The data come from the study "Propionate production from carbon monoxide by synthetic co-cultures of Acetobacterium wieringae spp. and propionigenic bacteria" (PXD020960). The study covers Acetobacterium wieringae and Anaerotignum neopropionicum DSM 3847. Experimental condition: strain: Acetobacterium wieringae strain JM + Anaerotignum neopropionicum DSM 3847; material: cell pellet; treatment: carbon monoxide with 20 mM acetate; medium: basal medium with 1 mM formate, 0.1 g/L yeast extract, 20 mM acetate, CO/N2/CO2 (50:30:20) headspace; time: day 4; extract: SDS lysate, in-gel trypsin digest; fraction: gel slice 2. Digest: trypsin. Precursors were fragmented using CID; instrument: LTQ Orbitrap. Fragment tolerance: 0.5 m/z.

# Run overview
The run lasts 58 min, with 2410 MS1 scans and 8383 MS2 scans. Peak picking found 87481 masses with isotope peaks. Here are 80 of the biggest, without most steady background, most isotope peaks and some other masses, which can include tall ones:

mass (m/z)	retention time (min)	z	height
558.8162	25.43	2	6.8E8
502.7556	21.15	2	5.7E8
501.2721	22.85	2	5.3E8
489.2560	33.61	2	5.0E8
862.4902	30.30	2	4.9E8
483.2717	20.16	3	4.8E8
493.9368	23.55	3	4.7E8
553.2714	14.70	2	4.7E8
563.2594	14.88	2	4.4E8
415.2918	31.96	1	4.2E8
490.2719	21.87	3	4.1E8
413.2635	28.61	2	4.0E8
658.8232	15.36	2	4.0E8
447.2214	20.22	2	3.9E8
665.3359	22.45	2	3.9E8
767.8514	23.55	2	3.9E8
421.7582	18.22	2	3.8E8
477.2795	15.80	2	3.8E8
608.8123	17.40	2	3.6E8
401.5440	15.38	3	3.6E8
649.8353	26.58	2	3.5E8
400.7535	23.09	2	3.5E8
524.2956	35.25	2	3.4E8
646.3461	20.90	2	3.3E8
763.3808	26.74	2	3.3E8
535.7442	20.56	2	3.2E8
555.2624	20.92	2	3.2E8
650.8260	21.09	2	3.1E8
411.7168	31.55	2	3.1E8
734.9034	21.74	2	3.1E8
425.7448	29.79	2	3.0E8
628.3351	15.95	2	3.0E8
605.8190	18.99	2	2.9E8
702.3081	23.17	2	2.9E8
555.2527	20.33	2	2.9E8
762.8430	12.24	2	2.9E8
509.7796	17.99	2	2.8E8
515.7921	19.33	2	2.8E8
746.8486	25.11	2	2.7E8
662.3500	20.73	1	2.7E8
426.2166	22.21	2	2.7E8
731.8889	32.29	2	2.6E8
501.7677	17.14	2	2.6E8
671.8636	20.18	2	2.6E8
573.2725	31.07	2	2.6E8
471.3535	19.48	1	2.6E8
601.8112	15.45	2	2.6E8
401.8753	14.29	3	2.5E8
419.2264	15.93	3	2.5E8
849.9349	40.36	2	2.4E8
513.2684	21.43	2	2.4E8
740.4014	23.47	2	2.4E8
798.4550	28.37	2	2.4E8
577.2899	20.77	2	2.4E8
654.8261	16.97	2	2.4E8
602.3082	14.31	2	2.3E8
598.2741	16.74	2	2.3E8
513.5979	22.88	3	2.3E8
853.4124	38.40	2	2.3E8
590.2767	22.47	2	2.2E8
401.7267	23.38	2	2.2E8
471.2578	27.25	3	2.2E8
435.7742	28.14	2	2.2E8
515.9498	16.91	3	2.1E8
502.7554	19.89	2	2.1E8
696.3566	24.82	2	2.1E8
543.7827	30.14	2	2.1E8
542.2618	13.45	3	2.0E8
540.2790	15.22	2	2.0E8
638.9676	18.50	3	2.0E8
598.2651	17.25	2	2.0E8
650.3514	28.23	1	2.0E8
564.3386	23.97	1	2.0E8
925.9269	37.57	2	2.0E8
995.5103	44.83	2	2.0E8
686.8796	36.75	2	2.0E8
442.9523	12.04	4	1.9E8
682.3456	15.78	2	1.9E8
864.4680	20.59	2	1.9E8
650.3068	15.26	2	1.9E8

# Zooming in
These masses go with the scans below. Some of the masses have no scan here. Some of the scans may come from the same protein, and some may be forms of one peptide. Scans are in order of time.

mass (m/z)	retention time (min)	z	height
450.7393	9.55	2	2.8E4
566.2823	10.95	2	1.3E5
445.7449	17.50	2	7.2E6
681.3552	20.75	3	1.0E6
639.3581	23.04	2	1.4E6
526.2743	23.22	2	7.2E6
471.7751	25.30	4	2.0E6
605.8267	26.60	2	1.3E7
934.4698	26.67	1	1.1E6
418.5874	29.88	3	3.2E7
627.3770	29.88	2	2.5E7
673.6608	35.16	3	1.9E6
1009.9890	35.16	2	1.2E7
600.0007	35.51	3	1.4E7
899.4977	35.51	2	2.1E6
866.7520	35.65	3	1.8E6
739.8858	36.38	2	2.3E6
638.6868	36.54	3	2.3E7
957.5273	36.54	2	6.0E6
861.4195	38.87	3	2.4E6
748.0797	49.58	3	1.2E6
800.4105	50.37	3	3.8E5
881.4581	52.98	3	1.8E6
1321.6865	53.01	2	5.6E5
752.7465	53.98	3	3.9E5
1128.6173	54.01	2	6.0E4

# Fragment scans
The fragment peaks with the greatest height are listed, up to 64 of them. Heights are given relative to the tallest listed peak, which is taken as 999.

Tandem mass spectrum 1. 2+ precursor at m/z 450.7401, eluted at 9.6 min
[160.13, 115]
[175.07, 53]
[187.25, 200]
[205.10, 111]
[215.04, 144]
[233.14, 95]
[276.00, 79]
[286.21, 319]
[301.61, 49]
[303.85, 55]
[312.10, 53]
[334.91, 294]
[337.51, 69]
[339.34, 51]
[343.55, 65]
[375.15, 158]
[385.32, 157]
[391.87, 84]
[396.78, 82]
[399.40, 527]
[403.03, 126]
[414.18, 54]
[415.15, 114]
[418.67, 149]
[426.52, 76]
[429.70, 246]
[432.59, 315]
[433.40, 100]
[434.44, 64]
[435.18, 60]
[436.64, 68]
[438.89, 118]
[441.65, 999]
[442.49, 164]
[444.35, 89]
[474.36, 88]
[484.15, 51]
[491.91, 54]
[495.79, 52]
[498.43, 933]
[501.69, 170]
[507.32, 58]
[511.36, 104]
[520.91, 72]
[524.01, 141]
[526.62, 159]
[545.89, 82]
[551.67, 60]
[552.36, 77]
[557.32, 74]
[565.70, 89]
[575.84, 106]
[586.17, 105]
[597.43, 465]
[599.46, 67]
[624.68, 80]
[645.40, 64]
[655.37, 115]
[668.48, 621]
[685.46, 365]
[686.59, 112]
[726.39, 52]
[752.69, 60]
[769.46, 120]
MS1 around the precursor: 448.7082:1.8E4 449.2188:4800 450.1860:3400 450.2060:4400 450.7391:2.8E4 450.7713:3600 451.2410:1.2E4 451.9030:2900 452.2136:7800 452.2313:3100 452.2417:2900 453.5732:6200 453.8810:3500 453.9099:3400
ID: MTAVVSHR, 0.99
Source protein: Enolase (eno, A0A136WDC6, Anaerotignum neopropionicum)
Peak labels: {"precursor-H2O++": 441.65, "y(4)": 498.43, "y(6)": 668.48, "y(3)": 399.40, "y(5)": 597.43, "b(3)-H2O": 286.21, "y(6)++": 334.91, "b(4)-H2O or y(7)++": 385.32, "b(2)-H2O": 215.04, "y(7)": 769.46, "a(2)": 205.10, "b(2)": 233.14, "y(2)": 312.10, "y(1)": 175.07, "b(7)": 726.39}

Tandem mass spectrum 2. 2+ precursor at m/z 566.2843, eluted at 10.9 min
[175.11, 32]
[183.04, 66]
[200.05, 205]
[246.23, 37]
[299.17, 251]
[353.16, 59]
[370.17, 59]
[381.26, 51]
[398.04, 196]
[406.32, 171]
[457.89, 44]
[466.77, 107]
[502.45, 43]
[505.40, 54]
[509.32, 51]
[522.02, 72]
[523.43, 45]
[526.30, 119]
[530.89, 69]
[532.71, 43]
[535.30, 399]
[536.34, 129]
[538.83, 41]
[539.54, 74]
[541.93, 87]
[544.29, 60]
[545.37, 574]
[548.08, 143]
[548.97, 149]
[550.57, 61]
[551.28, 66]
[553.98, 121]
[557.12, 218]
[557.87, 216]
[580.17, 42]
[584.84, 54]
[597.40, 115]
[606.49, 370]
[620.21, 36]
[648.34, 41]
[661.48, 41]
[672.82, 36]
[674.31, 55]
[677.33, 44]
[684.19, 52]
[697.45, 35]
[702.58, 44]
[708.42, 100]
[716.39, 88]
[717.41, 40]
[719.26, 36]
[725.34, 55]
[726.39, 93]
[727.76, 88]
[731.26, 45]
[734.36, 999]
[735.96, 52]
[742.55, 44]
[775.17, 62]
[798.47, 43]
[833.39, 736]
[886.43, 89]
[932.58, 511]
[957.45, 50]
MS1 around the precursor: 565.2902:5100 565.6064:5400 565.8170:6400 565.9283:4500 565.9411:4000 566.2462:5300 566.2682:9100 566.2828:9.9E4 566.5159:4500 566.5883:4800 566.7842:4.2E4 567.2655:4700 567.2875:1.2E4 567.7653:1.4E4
ID: AQVVQAEC[Carbamidomethyl]AR, 0.99
Source protein: Cobyric acid synthase (cobQ, A0A5D0WL46)
Peak labels: {"y(6)": 734.36, "y(7)": 833.39, "y(8)": 932.58, "y(4)": 535.30, "y(5)": 606.49, "b(3)": 299.17, "precursor-H2O++": 557.12, "b(2)": 200.05, "y(3)": 406.32, "y(4) iso1": 536.34, "b(5)": 526.30, "b(6)": 597.40, "y(8)++": 466.77, "b(7)-H2O": 708.42, "b(7)": 726.39, "b(8)": 886.43, "y(6)-H2O": 716.39, "y(9)++": 530.89, "b(2)-NH3": 183.04, "a(4)": 370.17, "b(4)-NH3": 381.26, "b(5)-NH3": 509.32, "b(9)": 957.45, "y(2)": 246.23, "y(1)": 175.11}

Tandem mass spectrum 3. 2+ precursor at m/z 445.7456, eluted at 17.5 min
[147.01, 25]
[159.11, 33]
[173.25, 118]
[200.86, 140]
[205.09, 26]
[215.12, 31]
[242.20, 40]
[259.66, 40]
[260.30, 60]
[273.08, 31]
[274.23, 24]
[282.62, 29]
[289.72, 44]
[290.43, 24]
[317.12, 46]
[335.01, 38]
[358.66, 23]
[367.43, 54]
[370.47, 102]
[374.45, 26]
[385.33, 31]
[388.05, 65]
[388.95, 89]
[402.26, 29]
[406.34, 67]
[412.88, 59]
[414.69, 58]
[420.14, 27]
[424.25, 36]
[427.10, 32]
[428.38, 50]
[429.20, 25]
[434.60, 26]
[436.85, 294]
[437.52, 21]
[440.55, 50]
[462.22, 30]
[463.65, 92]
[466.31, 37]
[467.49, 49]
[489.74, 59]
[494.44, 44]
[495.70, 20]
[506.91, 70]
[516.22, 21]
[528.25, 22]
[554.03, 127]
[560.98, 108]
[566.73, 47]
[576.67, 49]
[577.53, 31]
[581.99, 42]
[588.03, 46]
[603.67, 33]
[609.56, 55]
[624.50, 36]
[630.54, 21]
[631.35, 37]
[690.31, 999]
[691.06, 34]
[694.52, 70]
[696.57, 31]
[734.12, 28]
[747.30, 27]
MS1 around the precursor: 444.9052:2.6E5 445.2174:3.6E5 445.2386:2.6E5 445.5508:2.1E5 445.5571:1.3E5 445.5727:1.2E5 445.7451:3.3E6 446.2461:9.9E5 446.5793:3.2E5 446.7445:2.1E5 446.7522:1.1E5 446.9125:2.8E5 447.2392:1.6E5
ID: TVSDIDLK, 0.45; else something unlisted, 0.55
Source protein: Phosphoglycerate kinase (pgk, A0ABY6HHH0), if the peptide is right
Peak labels: {"y(6)": 690.31, "precursor-H2O++": 436.85, "b(2)": 200.86, "a(2)": 173.25, "b(6)": 631.35, "y(1)": 147.01, "b(5)": 516.22}

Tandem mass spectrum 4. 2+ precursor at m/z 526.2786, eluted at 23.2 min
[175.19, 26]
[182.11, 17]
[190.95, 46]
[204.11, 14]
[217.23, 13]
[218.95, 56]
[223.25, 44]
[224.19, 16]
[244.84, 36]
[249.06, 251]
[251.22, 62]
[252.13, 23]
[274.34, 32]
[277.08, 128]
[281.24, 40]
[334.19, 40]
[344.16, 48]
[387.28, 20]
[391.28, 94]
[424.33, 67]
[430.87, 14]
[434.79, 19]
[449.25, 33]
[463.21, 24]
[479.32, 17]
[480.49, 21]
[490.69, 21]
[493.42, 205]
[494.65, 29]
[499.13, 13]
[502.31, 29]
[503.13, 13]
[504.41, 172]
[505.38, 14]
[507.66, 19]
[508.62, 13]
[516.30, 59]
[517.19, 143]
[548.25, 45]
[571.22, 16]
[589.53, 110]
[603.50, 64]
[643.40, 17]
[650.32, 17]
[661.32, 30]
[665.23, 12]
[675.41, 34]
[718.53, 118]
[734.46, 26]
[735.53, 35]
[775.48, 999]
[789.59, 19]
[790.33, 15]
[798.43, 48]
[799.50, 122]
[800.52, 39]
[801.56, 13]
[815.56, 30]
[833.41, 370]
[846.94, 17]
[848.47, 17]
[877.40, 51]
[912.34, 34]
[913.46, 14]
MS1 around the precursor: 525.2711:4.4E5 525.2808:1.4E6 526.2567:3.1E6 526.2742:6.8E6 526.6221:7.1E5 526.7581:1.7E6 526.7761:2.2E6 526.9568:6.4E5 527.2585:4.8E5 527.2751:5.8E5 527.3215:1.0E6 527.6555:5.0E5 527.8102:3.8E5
ID: no reliable match

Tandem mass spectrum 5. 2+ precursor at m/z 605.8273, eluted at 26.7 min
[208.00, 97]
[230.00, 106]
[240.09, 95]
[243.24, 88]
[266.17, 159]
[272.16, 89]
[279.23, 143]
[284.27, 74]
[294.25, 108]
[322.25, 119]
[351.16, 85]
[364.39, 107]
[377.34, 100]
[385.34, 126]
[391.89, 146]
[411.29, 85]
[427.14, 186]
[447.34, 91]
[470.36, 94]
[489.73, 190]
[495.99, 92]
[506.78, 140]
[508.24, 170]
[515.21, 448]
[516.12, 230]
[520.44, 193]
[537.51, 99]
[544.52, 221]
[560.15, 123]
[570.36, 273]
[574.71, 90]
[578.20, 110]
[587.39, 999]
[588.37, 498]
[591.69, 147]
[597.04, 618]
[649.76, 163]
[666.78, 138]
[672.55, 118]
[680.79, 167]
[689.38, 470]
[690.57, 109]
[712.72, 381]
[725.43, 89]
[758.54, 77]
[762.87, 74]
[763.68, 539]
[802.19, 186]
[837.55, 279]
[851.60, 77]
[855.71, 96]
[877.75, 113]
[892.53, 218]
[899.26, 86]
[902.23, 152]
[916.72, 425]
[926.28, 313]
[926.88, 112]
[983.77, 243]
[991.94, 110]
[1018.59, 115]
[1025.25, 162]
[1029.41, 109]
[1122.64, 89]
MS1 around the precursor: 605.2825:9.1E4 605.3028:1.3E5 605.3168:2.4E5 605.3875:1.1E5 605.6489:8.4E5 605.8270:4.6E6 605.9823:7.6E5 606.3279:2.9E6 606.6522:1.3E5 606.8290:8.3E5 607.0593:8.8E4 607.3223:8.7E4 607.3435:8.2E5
ID: no peptide assigned

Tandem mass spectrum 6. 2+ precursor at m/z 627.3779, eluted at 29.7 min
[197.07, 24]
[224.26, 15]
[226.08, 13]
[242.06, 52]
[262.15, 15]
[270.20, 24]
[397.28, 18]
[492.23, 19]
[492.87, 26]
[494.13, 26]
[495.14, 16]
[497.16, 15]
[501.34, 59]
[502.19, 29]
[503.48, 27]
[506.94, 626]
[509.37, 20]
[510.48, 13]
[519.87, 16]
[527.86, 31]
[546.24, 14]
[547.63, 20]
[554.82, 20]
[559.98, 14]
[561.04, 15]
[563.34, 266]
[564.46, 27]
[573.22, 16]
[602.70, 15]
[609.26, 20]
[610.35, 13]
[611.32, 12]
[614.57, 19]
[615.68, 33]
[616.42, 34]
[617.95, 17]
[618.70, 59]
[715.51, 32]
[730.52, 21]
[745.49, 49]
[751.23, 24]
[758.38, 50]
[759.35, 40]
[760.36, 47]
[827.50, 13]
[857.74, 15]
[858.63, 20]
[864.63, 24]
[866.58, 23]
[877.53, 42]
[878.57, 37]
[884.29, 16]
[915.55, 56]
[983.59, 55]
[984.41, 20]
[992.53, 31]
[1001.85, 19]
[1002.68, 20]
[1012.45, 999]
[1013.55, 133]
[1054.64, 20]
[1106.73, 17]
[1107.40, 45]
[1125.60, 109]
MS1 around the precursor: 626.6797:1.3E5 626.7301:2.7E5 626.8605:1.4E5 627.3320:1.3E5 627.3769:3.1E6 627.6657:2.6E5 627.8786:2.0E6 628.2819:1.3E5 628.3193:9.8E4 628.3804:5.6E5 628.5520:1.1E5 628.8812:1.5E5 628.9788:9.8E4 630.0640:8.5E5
ID: KLPGIEILQDK, 0.99
Source protein: Phosphoglycerate kinase (pgk, A0ABY6HHH0)
Peak labels: {"y(9)": 1012.45, "y(9)++": 506.94, "y(10)++": 563.34, "y(9) iso1": 1013.55, "y(10)": 1125.60, "y(8)": 915.55, "b(2)": 242.06, "y(6)": 745.49, "y(5)": 616.42, "b(9)": 992.53, "b(7)": 751.23, "b(8)": 864.63}

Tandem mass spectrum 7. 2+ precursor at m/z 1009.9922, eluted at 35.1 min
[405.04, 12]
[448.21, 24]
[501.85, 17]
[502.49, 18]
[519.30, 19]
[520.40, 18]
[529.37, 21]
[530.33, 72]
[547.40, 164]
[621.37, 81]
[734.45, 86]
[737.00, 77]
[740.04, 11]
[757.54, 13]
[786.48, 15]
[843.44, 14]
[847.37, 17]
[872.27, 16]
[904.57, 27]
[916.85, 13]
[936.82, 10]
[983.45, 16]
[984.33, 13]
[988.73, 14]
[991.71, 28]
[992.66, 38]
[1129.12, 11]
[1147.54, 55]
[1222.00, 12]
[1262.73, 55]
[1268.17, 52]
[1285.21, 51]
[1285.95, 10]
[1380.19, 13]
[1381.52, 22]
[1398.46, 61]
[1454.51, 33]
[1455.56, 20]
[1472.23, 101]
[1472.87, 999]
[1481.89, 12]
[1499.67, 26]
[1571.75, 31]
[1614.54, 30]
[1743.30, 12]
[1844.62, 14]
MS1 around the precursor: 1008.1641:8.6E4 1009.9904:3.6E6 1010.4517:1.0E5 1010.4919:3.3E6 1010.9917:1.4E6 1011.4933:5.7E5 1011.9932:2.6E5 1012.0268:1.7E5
ID: ADFNVPLDENGIITDETR, 0.99
Source protein: Phosphoglycerate kinase (pgk, A0ABY6HHH0)
Peak labels: {"y(13)": 1472.87, "b(5)": 547.40, "y(6)": 734.45, "y(5)": 621.37, "y(13)++": 737.00, "b(5)-NH3": 530.33, "b(13)": 1398.46, "y(10)": 1147.54, "y(11)": 1262.73, "y(14)": 1571.75, "b(15)": 1614.54, "y(8)": 904.57, "b(14)": 1499.67, "b(4)": 448.21, "b(13)-NH3": 1381.52, "b(5)-H2O": 529.37, "b(9)-H2O": 983.45}

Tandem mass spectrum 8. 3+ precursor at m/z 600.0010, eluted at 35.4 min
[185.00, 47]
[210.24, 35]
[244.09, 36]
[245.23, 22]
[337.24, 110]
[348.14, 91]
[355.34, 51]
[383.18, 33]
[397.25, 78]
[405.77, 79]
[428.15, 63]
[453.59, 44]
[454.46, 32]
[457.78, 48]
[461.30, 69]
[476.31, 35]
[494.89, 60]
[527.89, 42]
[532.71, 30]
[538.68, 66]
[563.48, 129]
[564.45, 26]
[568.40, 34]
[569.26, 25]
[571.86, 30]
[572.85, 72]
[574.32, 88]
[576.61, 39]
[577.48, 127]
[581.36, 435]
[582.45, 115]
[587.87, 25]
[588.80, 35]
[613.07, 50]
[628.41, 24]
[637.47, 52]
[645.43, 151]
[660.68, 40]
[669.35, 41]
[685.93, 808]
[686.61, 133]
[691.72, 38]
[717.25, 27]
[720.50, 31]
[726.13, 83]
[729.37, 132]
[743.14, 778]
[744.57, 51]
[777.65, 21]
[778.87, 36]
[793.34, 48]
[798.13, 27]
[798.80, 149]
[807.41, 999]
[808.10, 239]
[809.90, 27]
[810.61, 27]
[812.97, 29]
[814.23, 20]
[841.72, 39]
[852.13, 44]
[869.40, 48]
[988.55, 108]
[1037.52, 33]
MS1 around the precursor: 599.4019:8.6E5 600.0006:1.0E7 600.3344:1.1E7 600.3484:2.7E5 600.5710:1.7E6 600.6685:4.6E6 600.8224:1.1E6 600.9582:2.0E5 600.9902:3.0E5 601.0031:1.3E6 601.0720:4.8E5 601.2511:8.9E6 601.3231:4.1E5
ID: ALENPERPFVAILGGSK, 0.99
Source protein: Phosphoglycerate kinase (pgk, A0ABY6HHH0)
Peak labels: {"y(15)++": 807.41, "y(13)++": 685.93, "y(14)++": 743.14, "y(7)": 645.43, "y(15)-NH3++ or y(15)-H2O++": 798.80, "b(10)++": 577.48, "y(10)": 988.55, "y(4)": 348.14, "y(6)": 574.32, "b(13)++": 726.13, "y(11)++": 572.85, "y(5)": 461.30, "b(4)": 428.15, "y(10)++": 494.89, "y(12)++": 637.47, "y(8)": 744.57, "b(7)-NH3": 793.34, "b(2)": 185.00, "b(9)++": 527.89, "b(12)++": 669.35, "b(9)-NH3": 1037.52}

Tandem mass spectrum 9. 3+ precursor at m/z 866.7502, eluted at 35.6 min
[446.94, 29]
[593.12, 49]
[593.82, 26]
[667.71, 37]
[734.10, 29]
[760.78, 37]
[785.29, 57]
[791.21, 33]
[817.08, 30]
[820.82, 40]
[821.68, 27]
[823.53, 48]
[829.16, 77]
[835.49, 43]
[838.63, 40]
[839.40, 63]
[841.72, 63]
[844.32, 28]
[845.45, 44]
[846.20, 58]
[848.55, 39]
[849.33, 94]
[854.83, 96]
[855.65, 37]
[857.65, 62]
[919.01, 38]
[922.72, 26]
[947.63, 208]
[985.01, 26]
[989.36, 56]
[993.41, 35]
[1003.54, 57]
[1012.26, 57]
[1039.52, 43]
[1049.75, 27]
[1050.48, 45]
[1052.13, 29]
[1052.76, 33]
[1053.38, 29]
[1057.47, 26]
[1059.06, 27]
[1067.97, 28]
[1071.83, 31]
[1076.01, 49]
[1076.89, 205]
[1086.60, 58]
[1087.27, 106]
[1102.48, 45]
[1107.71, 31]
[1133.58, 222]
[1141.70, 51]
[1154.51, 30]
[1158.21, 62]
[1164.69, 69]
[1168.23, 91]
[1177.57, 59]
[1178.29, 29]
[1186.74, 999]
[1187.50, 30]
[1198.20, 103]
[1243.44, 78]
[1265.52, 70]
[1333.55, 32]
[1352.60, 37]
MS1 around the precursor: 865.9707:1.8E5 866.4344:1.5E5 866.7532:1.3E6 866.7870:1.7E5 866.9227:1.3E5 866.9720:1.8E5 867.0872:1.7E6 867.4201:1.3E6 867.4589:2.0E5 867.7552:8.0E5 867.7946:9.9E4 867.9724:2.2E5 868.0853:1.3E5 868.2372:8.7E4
ID: ILGYEEGM[Oxidation]SHISTGGGASLEFLEGK, 0.99
Source protein: Phosphoglycerate kinase (pgk, A0ABY6HHH0)
Peak labels: {"y(23)++": 1186.74, "b(10) or b(22)++": 1133.58, "y(19)++": 947.63, "y(21)++ or b(21)++": 1076.89, "b(23)++": 1198.20, "y(12)": 1164.69, "y(22)++": 1158.21, "y(20)++": 1012.26, "y(10)": 1050.48, "y(17)++": 845.45, "y(7)": 835.49, "y(18)++": 919.01, "y(14)": 1352.60, "b(12)": 1333.55, "y(11)": 1107.71}

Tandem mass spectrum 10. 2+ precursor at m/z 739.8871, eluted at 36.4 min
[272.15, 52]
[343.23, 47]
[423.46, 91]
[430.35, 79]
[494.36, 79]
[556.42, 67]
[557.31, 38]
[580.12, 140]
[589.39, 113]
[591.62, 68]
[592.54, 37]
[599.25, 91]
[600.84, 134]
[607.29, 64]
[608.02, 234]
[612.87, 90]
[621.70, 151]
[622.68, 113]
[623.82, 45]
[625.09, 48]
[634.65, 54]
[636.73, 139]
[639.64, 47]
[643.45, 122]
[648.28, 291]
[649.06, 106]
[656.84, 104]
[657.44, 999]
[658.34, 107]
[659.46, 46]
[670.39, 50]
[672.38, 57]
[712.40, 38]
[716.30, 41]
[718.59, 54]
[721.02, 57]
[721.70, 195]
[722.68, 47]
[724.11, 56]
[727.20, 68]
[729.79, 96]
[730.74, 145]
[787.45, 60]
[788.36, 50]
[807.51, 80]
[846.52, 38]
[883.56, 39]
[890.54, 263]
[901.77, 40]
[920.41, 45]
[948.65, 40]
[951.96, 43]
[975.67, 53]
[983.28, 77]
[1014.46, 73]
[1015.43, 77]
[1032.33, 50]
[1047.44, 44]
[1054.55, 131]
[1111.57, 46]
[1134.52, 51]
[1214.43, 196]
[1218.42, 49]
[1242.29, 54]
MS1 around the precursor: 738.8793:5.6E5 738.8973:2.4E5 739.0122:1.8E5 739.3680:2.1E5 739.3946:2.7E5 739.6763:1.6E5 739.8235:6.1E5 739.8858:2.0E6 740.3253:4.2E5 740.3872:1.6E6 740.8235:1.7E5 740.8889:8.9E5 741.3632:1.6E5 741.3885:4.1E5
ID: IFNEETRPNLVF, 0.99
Source protein: Site-specific DNA-methyltransferase (FXB42_11295, A0A5D0WJY9)
Peak labels: {"b(11)++": 657.44, "b(7)": 890.54, "b(10)++": 608.02, "b(10)": 1214.43, "precursor-H2O++": 730.74, "y(10)-H2O++": 600.84, "y(5)": 589.39, "y(8)": 975.67, "b(6)-H2O": 716.30, "y(7)": 846.52}

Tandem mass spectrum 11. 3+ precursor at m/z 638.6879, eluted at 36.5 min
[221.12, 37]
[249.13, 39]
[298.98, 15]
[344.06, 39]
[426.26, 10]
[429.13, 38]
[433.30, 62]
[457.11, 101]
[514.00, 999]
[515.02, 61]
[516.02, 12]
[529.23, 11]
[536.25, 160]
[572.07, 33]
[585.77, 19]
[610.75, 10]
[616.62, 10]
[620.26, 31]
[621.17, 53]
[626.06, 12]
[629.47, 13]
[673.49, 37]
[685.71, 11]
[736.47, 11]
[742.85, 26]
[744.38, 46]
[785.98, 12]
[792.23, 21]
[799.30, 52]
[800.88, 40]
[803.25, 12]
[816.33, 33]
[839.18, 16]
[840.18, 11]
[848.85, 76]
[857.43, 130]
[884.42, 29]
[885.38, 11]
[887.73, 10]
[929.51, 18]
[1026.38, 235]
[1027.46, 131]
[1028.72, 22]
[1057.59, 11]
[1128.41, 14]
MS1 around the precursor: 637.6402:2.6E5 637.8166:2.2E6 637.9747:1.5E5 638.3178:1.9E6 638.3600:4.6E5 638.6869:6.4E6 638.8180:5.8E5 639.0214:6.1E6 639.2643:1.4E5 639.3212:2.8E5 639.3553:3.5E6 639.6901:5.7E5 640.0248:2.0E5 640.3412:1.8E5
ID: SLLEEDKLELANELVAK, 0.99
Source protein: Phosphoglycerate kinase (pgk, A0ABY6HHH0)
Peak labels: {"y(8) or y(15)++": 857.43, "b(11)++": 621.17, "b(14)++": 799.30, "y(7)": 744.38, "y(14)++": 800.88, "y(8)++": 429.13, "y(6)": 673.49, "b(16)++": 884.42, "b(13)++": 742.85}

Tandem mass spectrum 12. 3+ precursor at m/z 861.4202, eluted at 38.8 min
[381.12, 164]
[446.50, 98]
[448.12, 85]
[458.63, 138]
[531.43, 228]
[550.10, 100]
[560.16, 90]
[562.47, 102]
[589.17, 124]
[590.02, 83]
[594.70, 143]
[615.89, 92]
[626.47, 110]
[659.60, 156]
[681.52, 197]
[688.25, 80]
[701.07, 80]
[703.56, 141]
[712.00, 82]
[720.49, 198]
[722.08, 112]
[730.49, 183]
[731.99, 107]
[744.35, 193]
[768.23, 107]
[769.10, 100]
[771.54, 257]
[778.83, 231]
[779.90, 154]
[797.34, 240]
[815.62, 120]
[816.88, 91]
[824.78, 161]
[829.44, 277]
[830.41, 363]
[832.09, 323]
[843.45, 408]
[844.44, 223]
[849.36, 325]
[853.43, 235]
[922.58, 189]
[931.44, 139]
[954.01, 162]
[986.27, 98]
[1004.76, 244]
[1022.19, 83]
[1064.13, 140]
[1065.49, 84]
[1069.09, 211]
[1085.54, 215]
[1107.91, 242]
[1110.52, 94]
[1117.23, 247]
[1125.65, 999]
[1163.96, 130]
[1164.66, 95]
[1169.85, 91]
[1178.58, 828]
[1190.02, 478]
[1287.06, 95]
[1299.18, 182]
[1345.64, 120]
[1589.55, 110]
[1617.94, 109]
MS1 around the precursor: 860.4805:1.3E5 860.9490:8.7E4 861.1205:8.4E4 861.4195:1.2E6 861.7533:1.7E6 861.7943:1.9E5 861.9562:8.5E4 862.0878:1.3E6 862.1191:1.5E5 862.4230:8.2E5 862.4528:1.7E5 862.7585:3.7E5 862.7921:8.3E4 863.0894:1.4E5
Compared with scan 9, this peptide measures about 15.99 Da lighter. Recurring here: that scan's y(12). Moved by the same mass, divided by the ion's charge: scan 9's b(23)++ to 1190.02, y(23)++ to 1178.58.
ID: ILGYEEGMSHISTGGGASLEFLEGK, 0.99
Source protein: Phosphoglycerate kinase (pgk, A0ABY6HHH0)
Peak labels: {"b(22)++": 1125.65, "y(23)++": 1178.58, "b(23)++": 1190.02, "b(7)-H2O": 744.35, "y(8)": 922.58, "b(12)++": 659.60, "y(4)": 446.50, "y(12)": 1164.66, "b(11)++": 615.89, "b(13)-H2O++": 701.07, "b(6)-NH3": 688.25}

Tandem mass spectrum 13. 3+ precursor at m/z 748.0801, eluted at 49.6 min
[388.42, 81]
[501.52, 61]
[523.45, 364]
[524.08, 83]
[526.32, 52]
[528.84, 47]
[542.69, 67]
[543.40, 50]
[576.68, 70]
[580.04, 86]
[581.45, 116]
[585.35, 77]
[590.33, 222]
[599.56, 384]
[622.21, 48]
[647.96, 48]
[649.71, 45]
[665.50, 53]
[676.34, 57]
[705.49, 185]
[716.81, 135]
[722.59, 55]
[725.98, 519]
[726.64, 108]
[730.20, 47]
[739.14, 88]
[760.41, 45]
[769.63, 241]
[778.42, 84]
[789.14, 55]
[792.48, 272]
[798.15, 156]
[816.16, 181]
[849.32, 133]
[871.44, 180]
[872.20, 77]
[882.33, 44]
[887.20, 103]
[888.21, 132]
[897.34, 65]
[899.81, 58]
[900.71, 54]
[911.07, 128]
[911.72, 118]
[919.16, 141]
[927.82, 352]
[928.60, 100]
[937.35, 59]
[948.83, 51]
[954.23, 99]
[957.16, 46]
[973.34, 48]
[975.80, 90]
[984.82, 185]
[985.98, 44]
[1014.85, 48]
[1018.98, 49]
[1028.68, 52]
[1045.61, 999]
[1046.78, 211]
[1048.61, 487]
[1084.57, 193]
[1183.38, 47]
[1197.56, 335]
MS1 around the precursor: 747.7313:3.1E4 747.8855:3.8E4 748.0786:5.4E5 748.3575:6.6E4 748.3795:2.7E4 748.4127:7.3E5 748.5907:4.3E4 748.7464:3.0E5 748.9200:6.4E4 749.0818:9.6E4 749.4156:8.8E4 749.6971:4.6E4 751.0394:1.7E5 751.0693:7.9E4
ID: AHASTVGIAEFLPGVSGFLIQK, 0.99
Source protein: Phosphoglycerate kinase (pgk, A0ABY6HHH0)
Peak labels: {"y(10)": 1045.61, "b(15)++": 725.98, "b(21)++": 1048.61, "b(12)++": 599.56, "y(10)++": 523.45, "b(19)++": 927.82, "b(12)": 1197.56, "y(7)": 792.48, "b(16)++": 769.63, "b(12)-H2O++": 590.33, "y(10) iso1": 1046.78, "b(11)": 1084.57, "b(20)++": 984.82, "y(6)": 705.49, "b(18)++": 871.44, "b(17)++": 798.15, "b(19)-H2O++": 919.16, "y(17)++": 888.21, "b(20)-H2O++": 975.80, "y(11)++": 580.04, "y(3)": 388.42, "b(10)": 937.35, "b(14)++": 676.34, "y(10)-NH3": 1028.68, "b(13)++": 647.96, "b(16)-H2O++": 760.41}

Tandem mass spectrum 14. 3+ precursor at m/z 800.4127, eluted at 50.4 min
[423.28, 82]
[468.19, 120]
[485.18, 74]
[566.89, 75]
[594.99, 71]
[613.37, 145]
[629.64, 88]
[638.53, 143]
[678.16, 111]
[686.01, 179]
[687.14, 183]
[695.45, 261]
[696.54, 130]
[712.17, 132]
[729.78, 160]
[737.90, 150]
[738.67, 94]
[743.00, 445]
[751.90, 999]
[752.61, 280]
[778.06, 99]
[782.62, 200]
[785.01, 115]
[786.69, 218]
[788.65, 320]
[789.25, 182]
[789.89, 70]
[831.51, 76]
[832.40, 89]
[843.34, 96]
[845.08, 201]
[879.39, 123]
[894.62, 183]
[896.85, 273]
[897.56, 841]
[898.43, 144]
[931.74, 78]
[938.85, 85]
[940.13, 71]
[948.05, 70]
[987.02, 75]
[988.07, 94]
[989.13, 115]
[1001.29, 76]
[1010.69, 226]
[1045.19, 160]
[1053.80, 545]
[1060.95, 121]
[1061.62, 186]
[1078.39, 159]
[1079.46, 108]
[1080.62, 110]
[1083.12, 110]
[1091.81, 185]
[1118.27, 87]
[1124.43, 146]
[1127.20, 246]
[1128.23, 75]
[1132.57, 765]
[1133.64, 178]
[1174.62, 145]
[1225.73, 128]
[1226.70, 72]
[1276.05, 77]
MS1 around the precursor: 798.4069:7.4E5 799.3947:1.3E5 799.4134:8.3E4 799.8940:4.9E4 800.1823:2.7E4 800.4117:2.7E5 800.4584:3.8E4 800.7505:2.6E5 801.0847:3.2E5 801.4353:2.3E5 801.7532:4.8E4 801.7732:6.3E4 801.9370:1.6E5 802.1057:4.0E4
ID: SFANTALKDLITNISNGDTEFK, 0.99
Source protein: Site-specific DNA-methyltransferase (FXB42_11295, A0A5D0WJY9)
Peak labels: {"b(14)++": 751.90, "y(8)": 897.56, "b(20)++": 1053.80, "b(14)-H2O++": 743.00, "b(13)++": 695.45, "b(21)++": 1127.20, "y(9)": 1010.69, "b(15)-H2O++": 786.69, "b(10)": 1061.62, "y(11)++": 613.37, "b(11)": 1174.62, "y(8) iso1": 898.43, "b(12)++": 638.53, "y(11)": 1225.73, "b(19)++": 989.13, "y(20)++": 1083.12, "b(12)-H2O++": 629.64, "b(21)-H2O++": 1118.27, "b(18)++": 938.85, "y(3)": 423.28, "b(12)": 1276.05, "y(11) iso1": 1226.70, "y(17)++": 940.13}

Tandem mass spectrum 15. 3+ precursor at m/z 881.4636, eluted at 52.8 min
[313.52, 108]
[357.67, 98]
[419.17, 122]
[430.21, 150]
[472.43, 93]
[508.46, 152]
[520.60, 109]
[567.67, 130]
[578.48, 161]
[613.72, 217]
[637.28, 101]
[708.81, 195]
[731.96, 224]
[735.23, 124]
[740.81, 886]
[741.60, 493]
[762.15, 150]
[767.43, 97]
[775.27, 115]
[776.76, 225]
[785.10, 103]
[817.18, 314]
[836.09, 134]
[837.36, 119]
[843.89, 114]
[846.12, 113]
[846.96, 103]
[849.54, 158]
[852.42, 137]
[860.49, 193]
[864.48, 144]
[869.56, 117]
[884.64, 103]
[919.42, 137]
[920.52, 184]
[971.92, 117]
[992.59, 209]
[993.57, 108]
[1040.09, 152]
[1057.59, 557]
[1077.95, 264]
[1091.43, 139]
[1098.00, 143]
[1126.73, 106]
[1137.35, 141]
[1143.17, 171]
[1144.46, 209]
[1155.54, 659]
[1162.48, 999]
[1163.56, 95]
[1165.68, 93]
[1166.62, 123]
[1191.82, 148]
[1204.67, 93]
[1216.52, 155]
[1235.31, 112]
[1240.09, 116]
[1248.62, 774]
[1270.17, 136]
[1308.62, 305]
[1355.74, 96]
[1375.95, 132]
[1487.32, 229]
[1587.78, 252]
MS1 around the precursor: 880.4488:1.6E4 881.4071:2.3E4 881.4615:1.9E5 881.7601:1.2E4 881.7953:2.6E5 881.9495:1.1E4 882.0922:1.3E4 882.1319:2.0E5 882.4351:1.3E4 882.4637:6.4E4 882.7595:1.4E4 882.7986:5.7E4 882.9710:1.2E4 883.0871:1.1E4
ID: GLSTAVGDEGGFAPDLPTADAVIDLIK, 0.90
Source protein: Enolase (eno, A0A136WDC6, Anaerotignum neopropionicum)
Peak labels: {"b(13)": 1162.48, "y(14)++": 740.81, "b(26)++": 1248.62, "y(11)": 1155.54, "y(21)++": 1057.59, "b(23)++": 1077.95, "y(15)++": 776.76, "b(13)-H2O": 1144.46, "y(11)++": 578.48, "b(5)": 430.21, "b(12)": 1091.43, "b(16)-H2O++": 735.23, "b(21)++ or y(19)++": 971.92, "b(24)-H2O++": 1126.73, "b(13) iso1": 1163.56}

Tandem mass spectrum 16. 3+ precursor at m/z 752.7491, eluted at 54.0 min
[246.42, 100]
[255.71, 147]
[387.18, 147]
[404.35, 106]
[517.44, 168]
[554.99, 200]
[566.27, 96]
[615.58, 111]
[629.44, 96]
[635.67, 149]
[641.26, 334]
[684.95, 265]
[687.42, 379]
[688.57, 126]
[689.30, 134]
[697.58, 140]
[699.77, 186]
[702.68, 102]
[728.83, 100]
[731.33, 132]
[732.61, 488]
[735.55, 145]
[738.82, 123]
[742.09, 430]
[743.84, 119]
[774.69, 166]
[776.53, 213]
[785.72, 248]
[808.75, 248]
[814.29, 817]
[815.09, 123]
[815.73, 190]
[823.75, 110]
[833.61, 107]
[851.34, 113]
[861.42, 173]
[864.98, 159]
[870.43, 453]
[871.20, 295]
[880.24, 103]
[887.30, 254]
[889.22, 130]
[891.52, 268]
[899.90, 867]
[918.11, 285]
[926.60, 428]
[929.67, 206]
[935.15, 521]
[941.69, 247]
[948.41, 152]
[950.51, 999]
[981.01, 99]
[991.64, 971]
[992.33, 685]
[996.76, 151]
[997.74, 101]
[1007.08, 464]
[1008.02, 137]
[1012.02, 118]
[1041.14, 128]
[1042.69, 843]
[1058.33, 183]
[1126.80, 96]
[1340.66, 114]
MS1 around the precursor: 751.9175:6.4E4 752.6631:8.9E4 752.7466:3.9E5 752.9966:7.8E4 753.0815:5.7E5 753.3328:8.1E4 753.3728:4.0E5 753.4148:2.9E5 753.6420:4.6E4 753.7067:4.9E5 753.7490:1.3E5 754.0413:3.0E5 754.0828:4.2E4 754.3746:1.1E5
ID: TAAITGSFLALHDALSGLIEAGK, 0.99
Source protein: Ribonuclease PH (rph, A0A5D0WSY7)
Peak labels: {"y(19)++": 950.51, "b(20)++": 991.64, "y(18)++": 899.90, "y(21)++": 1042.69, "b(17)++": 814.29, "y(20)++": 1007.08, "b(18)++": 870.43, "b(15)++": 742.09, "y(7)": 687.42, "b(19)-H2O++": 918.11, "y(9)": 887.30, "b(16)++": 785.72, "b(16)-H2O++": 776.53, "b(18)-H2O++": 861.42, "y(5)": 517.44, "y(4)-NH3": 387.18, "b(8)-H2O": 731.33, "y(7) iso1": 688.57, "y(4) or y(12)+++": 404.35}

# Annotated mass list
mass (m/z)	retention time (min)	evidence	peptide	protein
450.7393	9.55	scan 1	MTAVVSHR	eno
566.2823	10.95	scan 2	AQVVQAEC[Carbamidomethyl]AR	cobQ
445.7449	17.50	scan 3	TVSDIDLK (only a guess)	pgk, if the peptide is right
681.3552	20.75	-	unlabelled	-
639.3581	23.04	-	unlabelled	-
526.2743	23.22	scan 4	unlabelled	-
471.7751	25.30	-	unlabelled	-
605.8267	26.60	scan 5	unlabelled	-
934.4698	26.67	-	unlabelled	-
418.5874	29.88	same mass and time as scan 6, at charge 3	KLPGIEILQDK	pgk
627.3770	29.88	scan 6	KLPGIEILQDK	pgk
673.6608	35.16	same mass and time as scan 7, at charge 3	ADFNVPLDENGIITDETR	pgk
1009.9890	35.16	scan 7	ADFNVPLDENGIITDETR	pgk
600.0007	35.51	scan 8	ALENPERPFVAILGGSK	pgk
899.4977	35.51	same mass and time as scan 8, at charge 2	ALENPERPFVAILGGSK	pgk
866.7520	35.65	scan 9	ILGYEEGM[Oxidation]SHISTGGGASLEFLEGK	pgk
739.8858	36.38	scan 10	IFNEETRPNLVF	Site-specific DNA-methyltransferase (A0A5D0WJY9)
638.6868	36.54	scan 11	SLLEEDKLELANELVAK	pgk
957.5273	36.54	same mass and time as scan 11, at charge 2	SLLEEDKLELANELVAK	pgk
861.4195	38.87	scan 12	ILGYEEGMSHISTGGGASLEFLEGK	pgk
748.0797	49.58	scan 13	AHASTVGIAEFLPGVSGFLIQK	pgk
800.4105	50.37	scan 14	SFANTALKDLITNISNGDTEFK	Site-specific DNA-methyltransferase (A0A5D0WJY9)
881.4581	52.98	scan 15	GLSTAVGDEGGFAPDLPTADAVIDLIK	eno
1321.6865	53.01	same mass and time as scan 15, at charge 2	GLSTAVGDEGGFAPDLPTADAVIDLIK	eno
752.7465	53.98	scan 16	TAAITGSFLALHDALSGLIEAGK	rph
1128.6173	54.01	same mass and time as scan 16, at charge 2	TAAITGSFLALHDALSGLIEAGK	rph

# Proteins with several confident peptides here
- Scans 1 and 15: 2 peptides of Enolase (eno, A0A136WDC6, Anaerotignum neopropionicum). These scans cover residues 199-225 and 369-376 of its 437 residues.
- Scans 6, 7, 8, 9, 11, 12 and 13: 6 peptides of Phosphoglycerate kinase (pgk, A0ABY6HHH0). These scans cover residues 20-37, 155-176, 184-200, 239-255 and 361-396 of its 396 residues. Scan 3 may belong here too.
- Scans 10 and 14: 2 peptides of Site-specific DNA-methyltransferase (FXB42_11295, A0A5D0WJY9). These scans cover residues 295-306 and 379-400 of its 644 residues.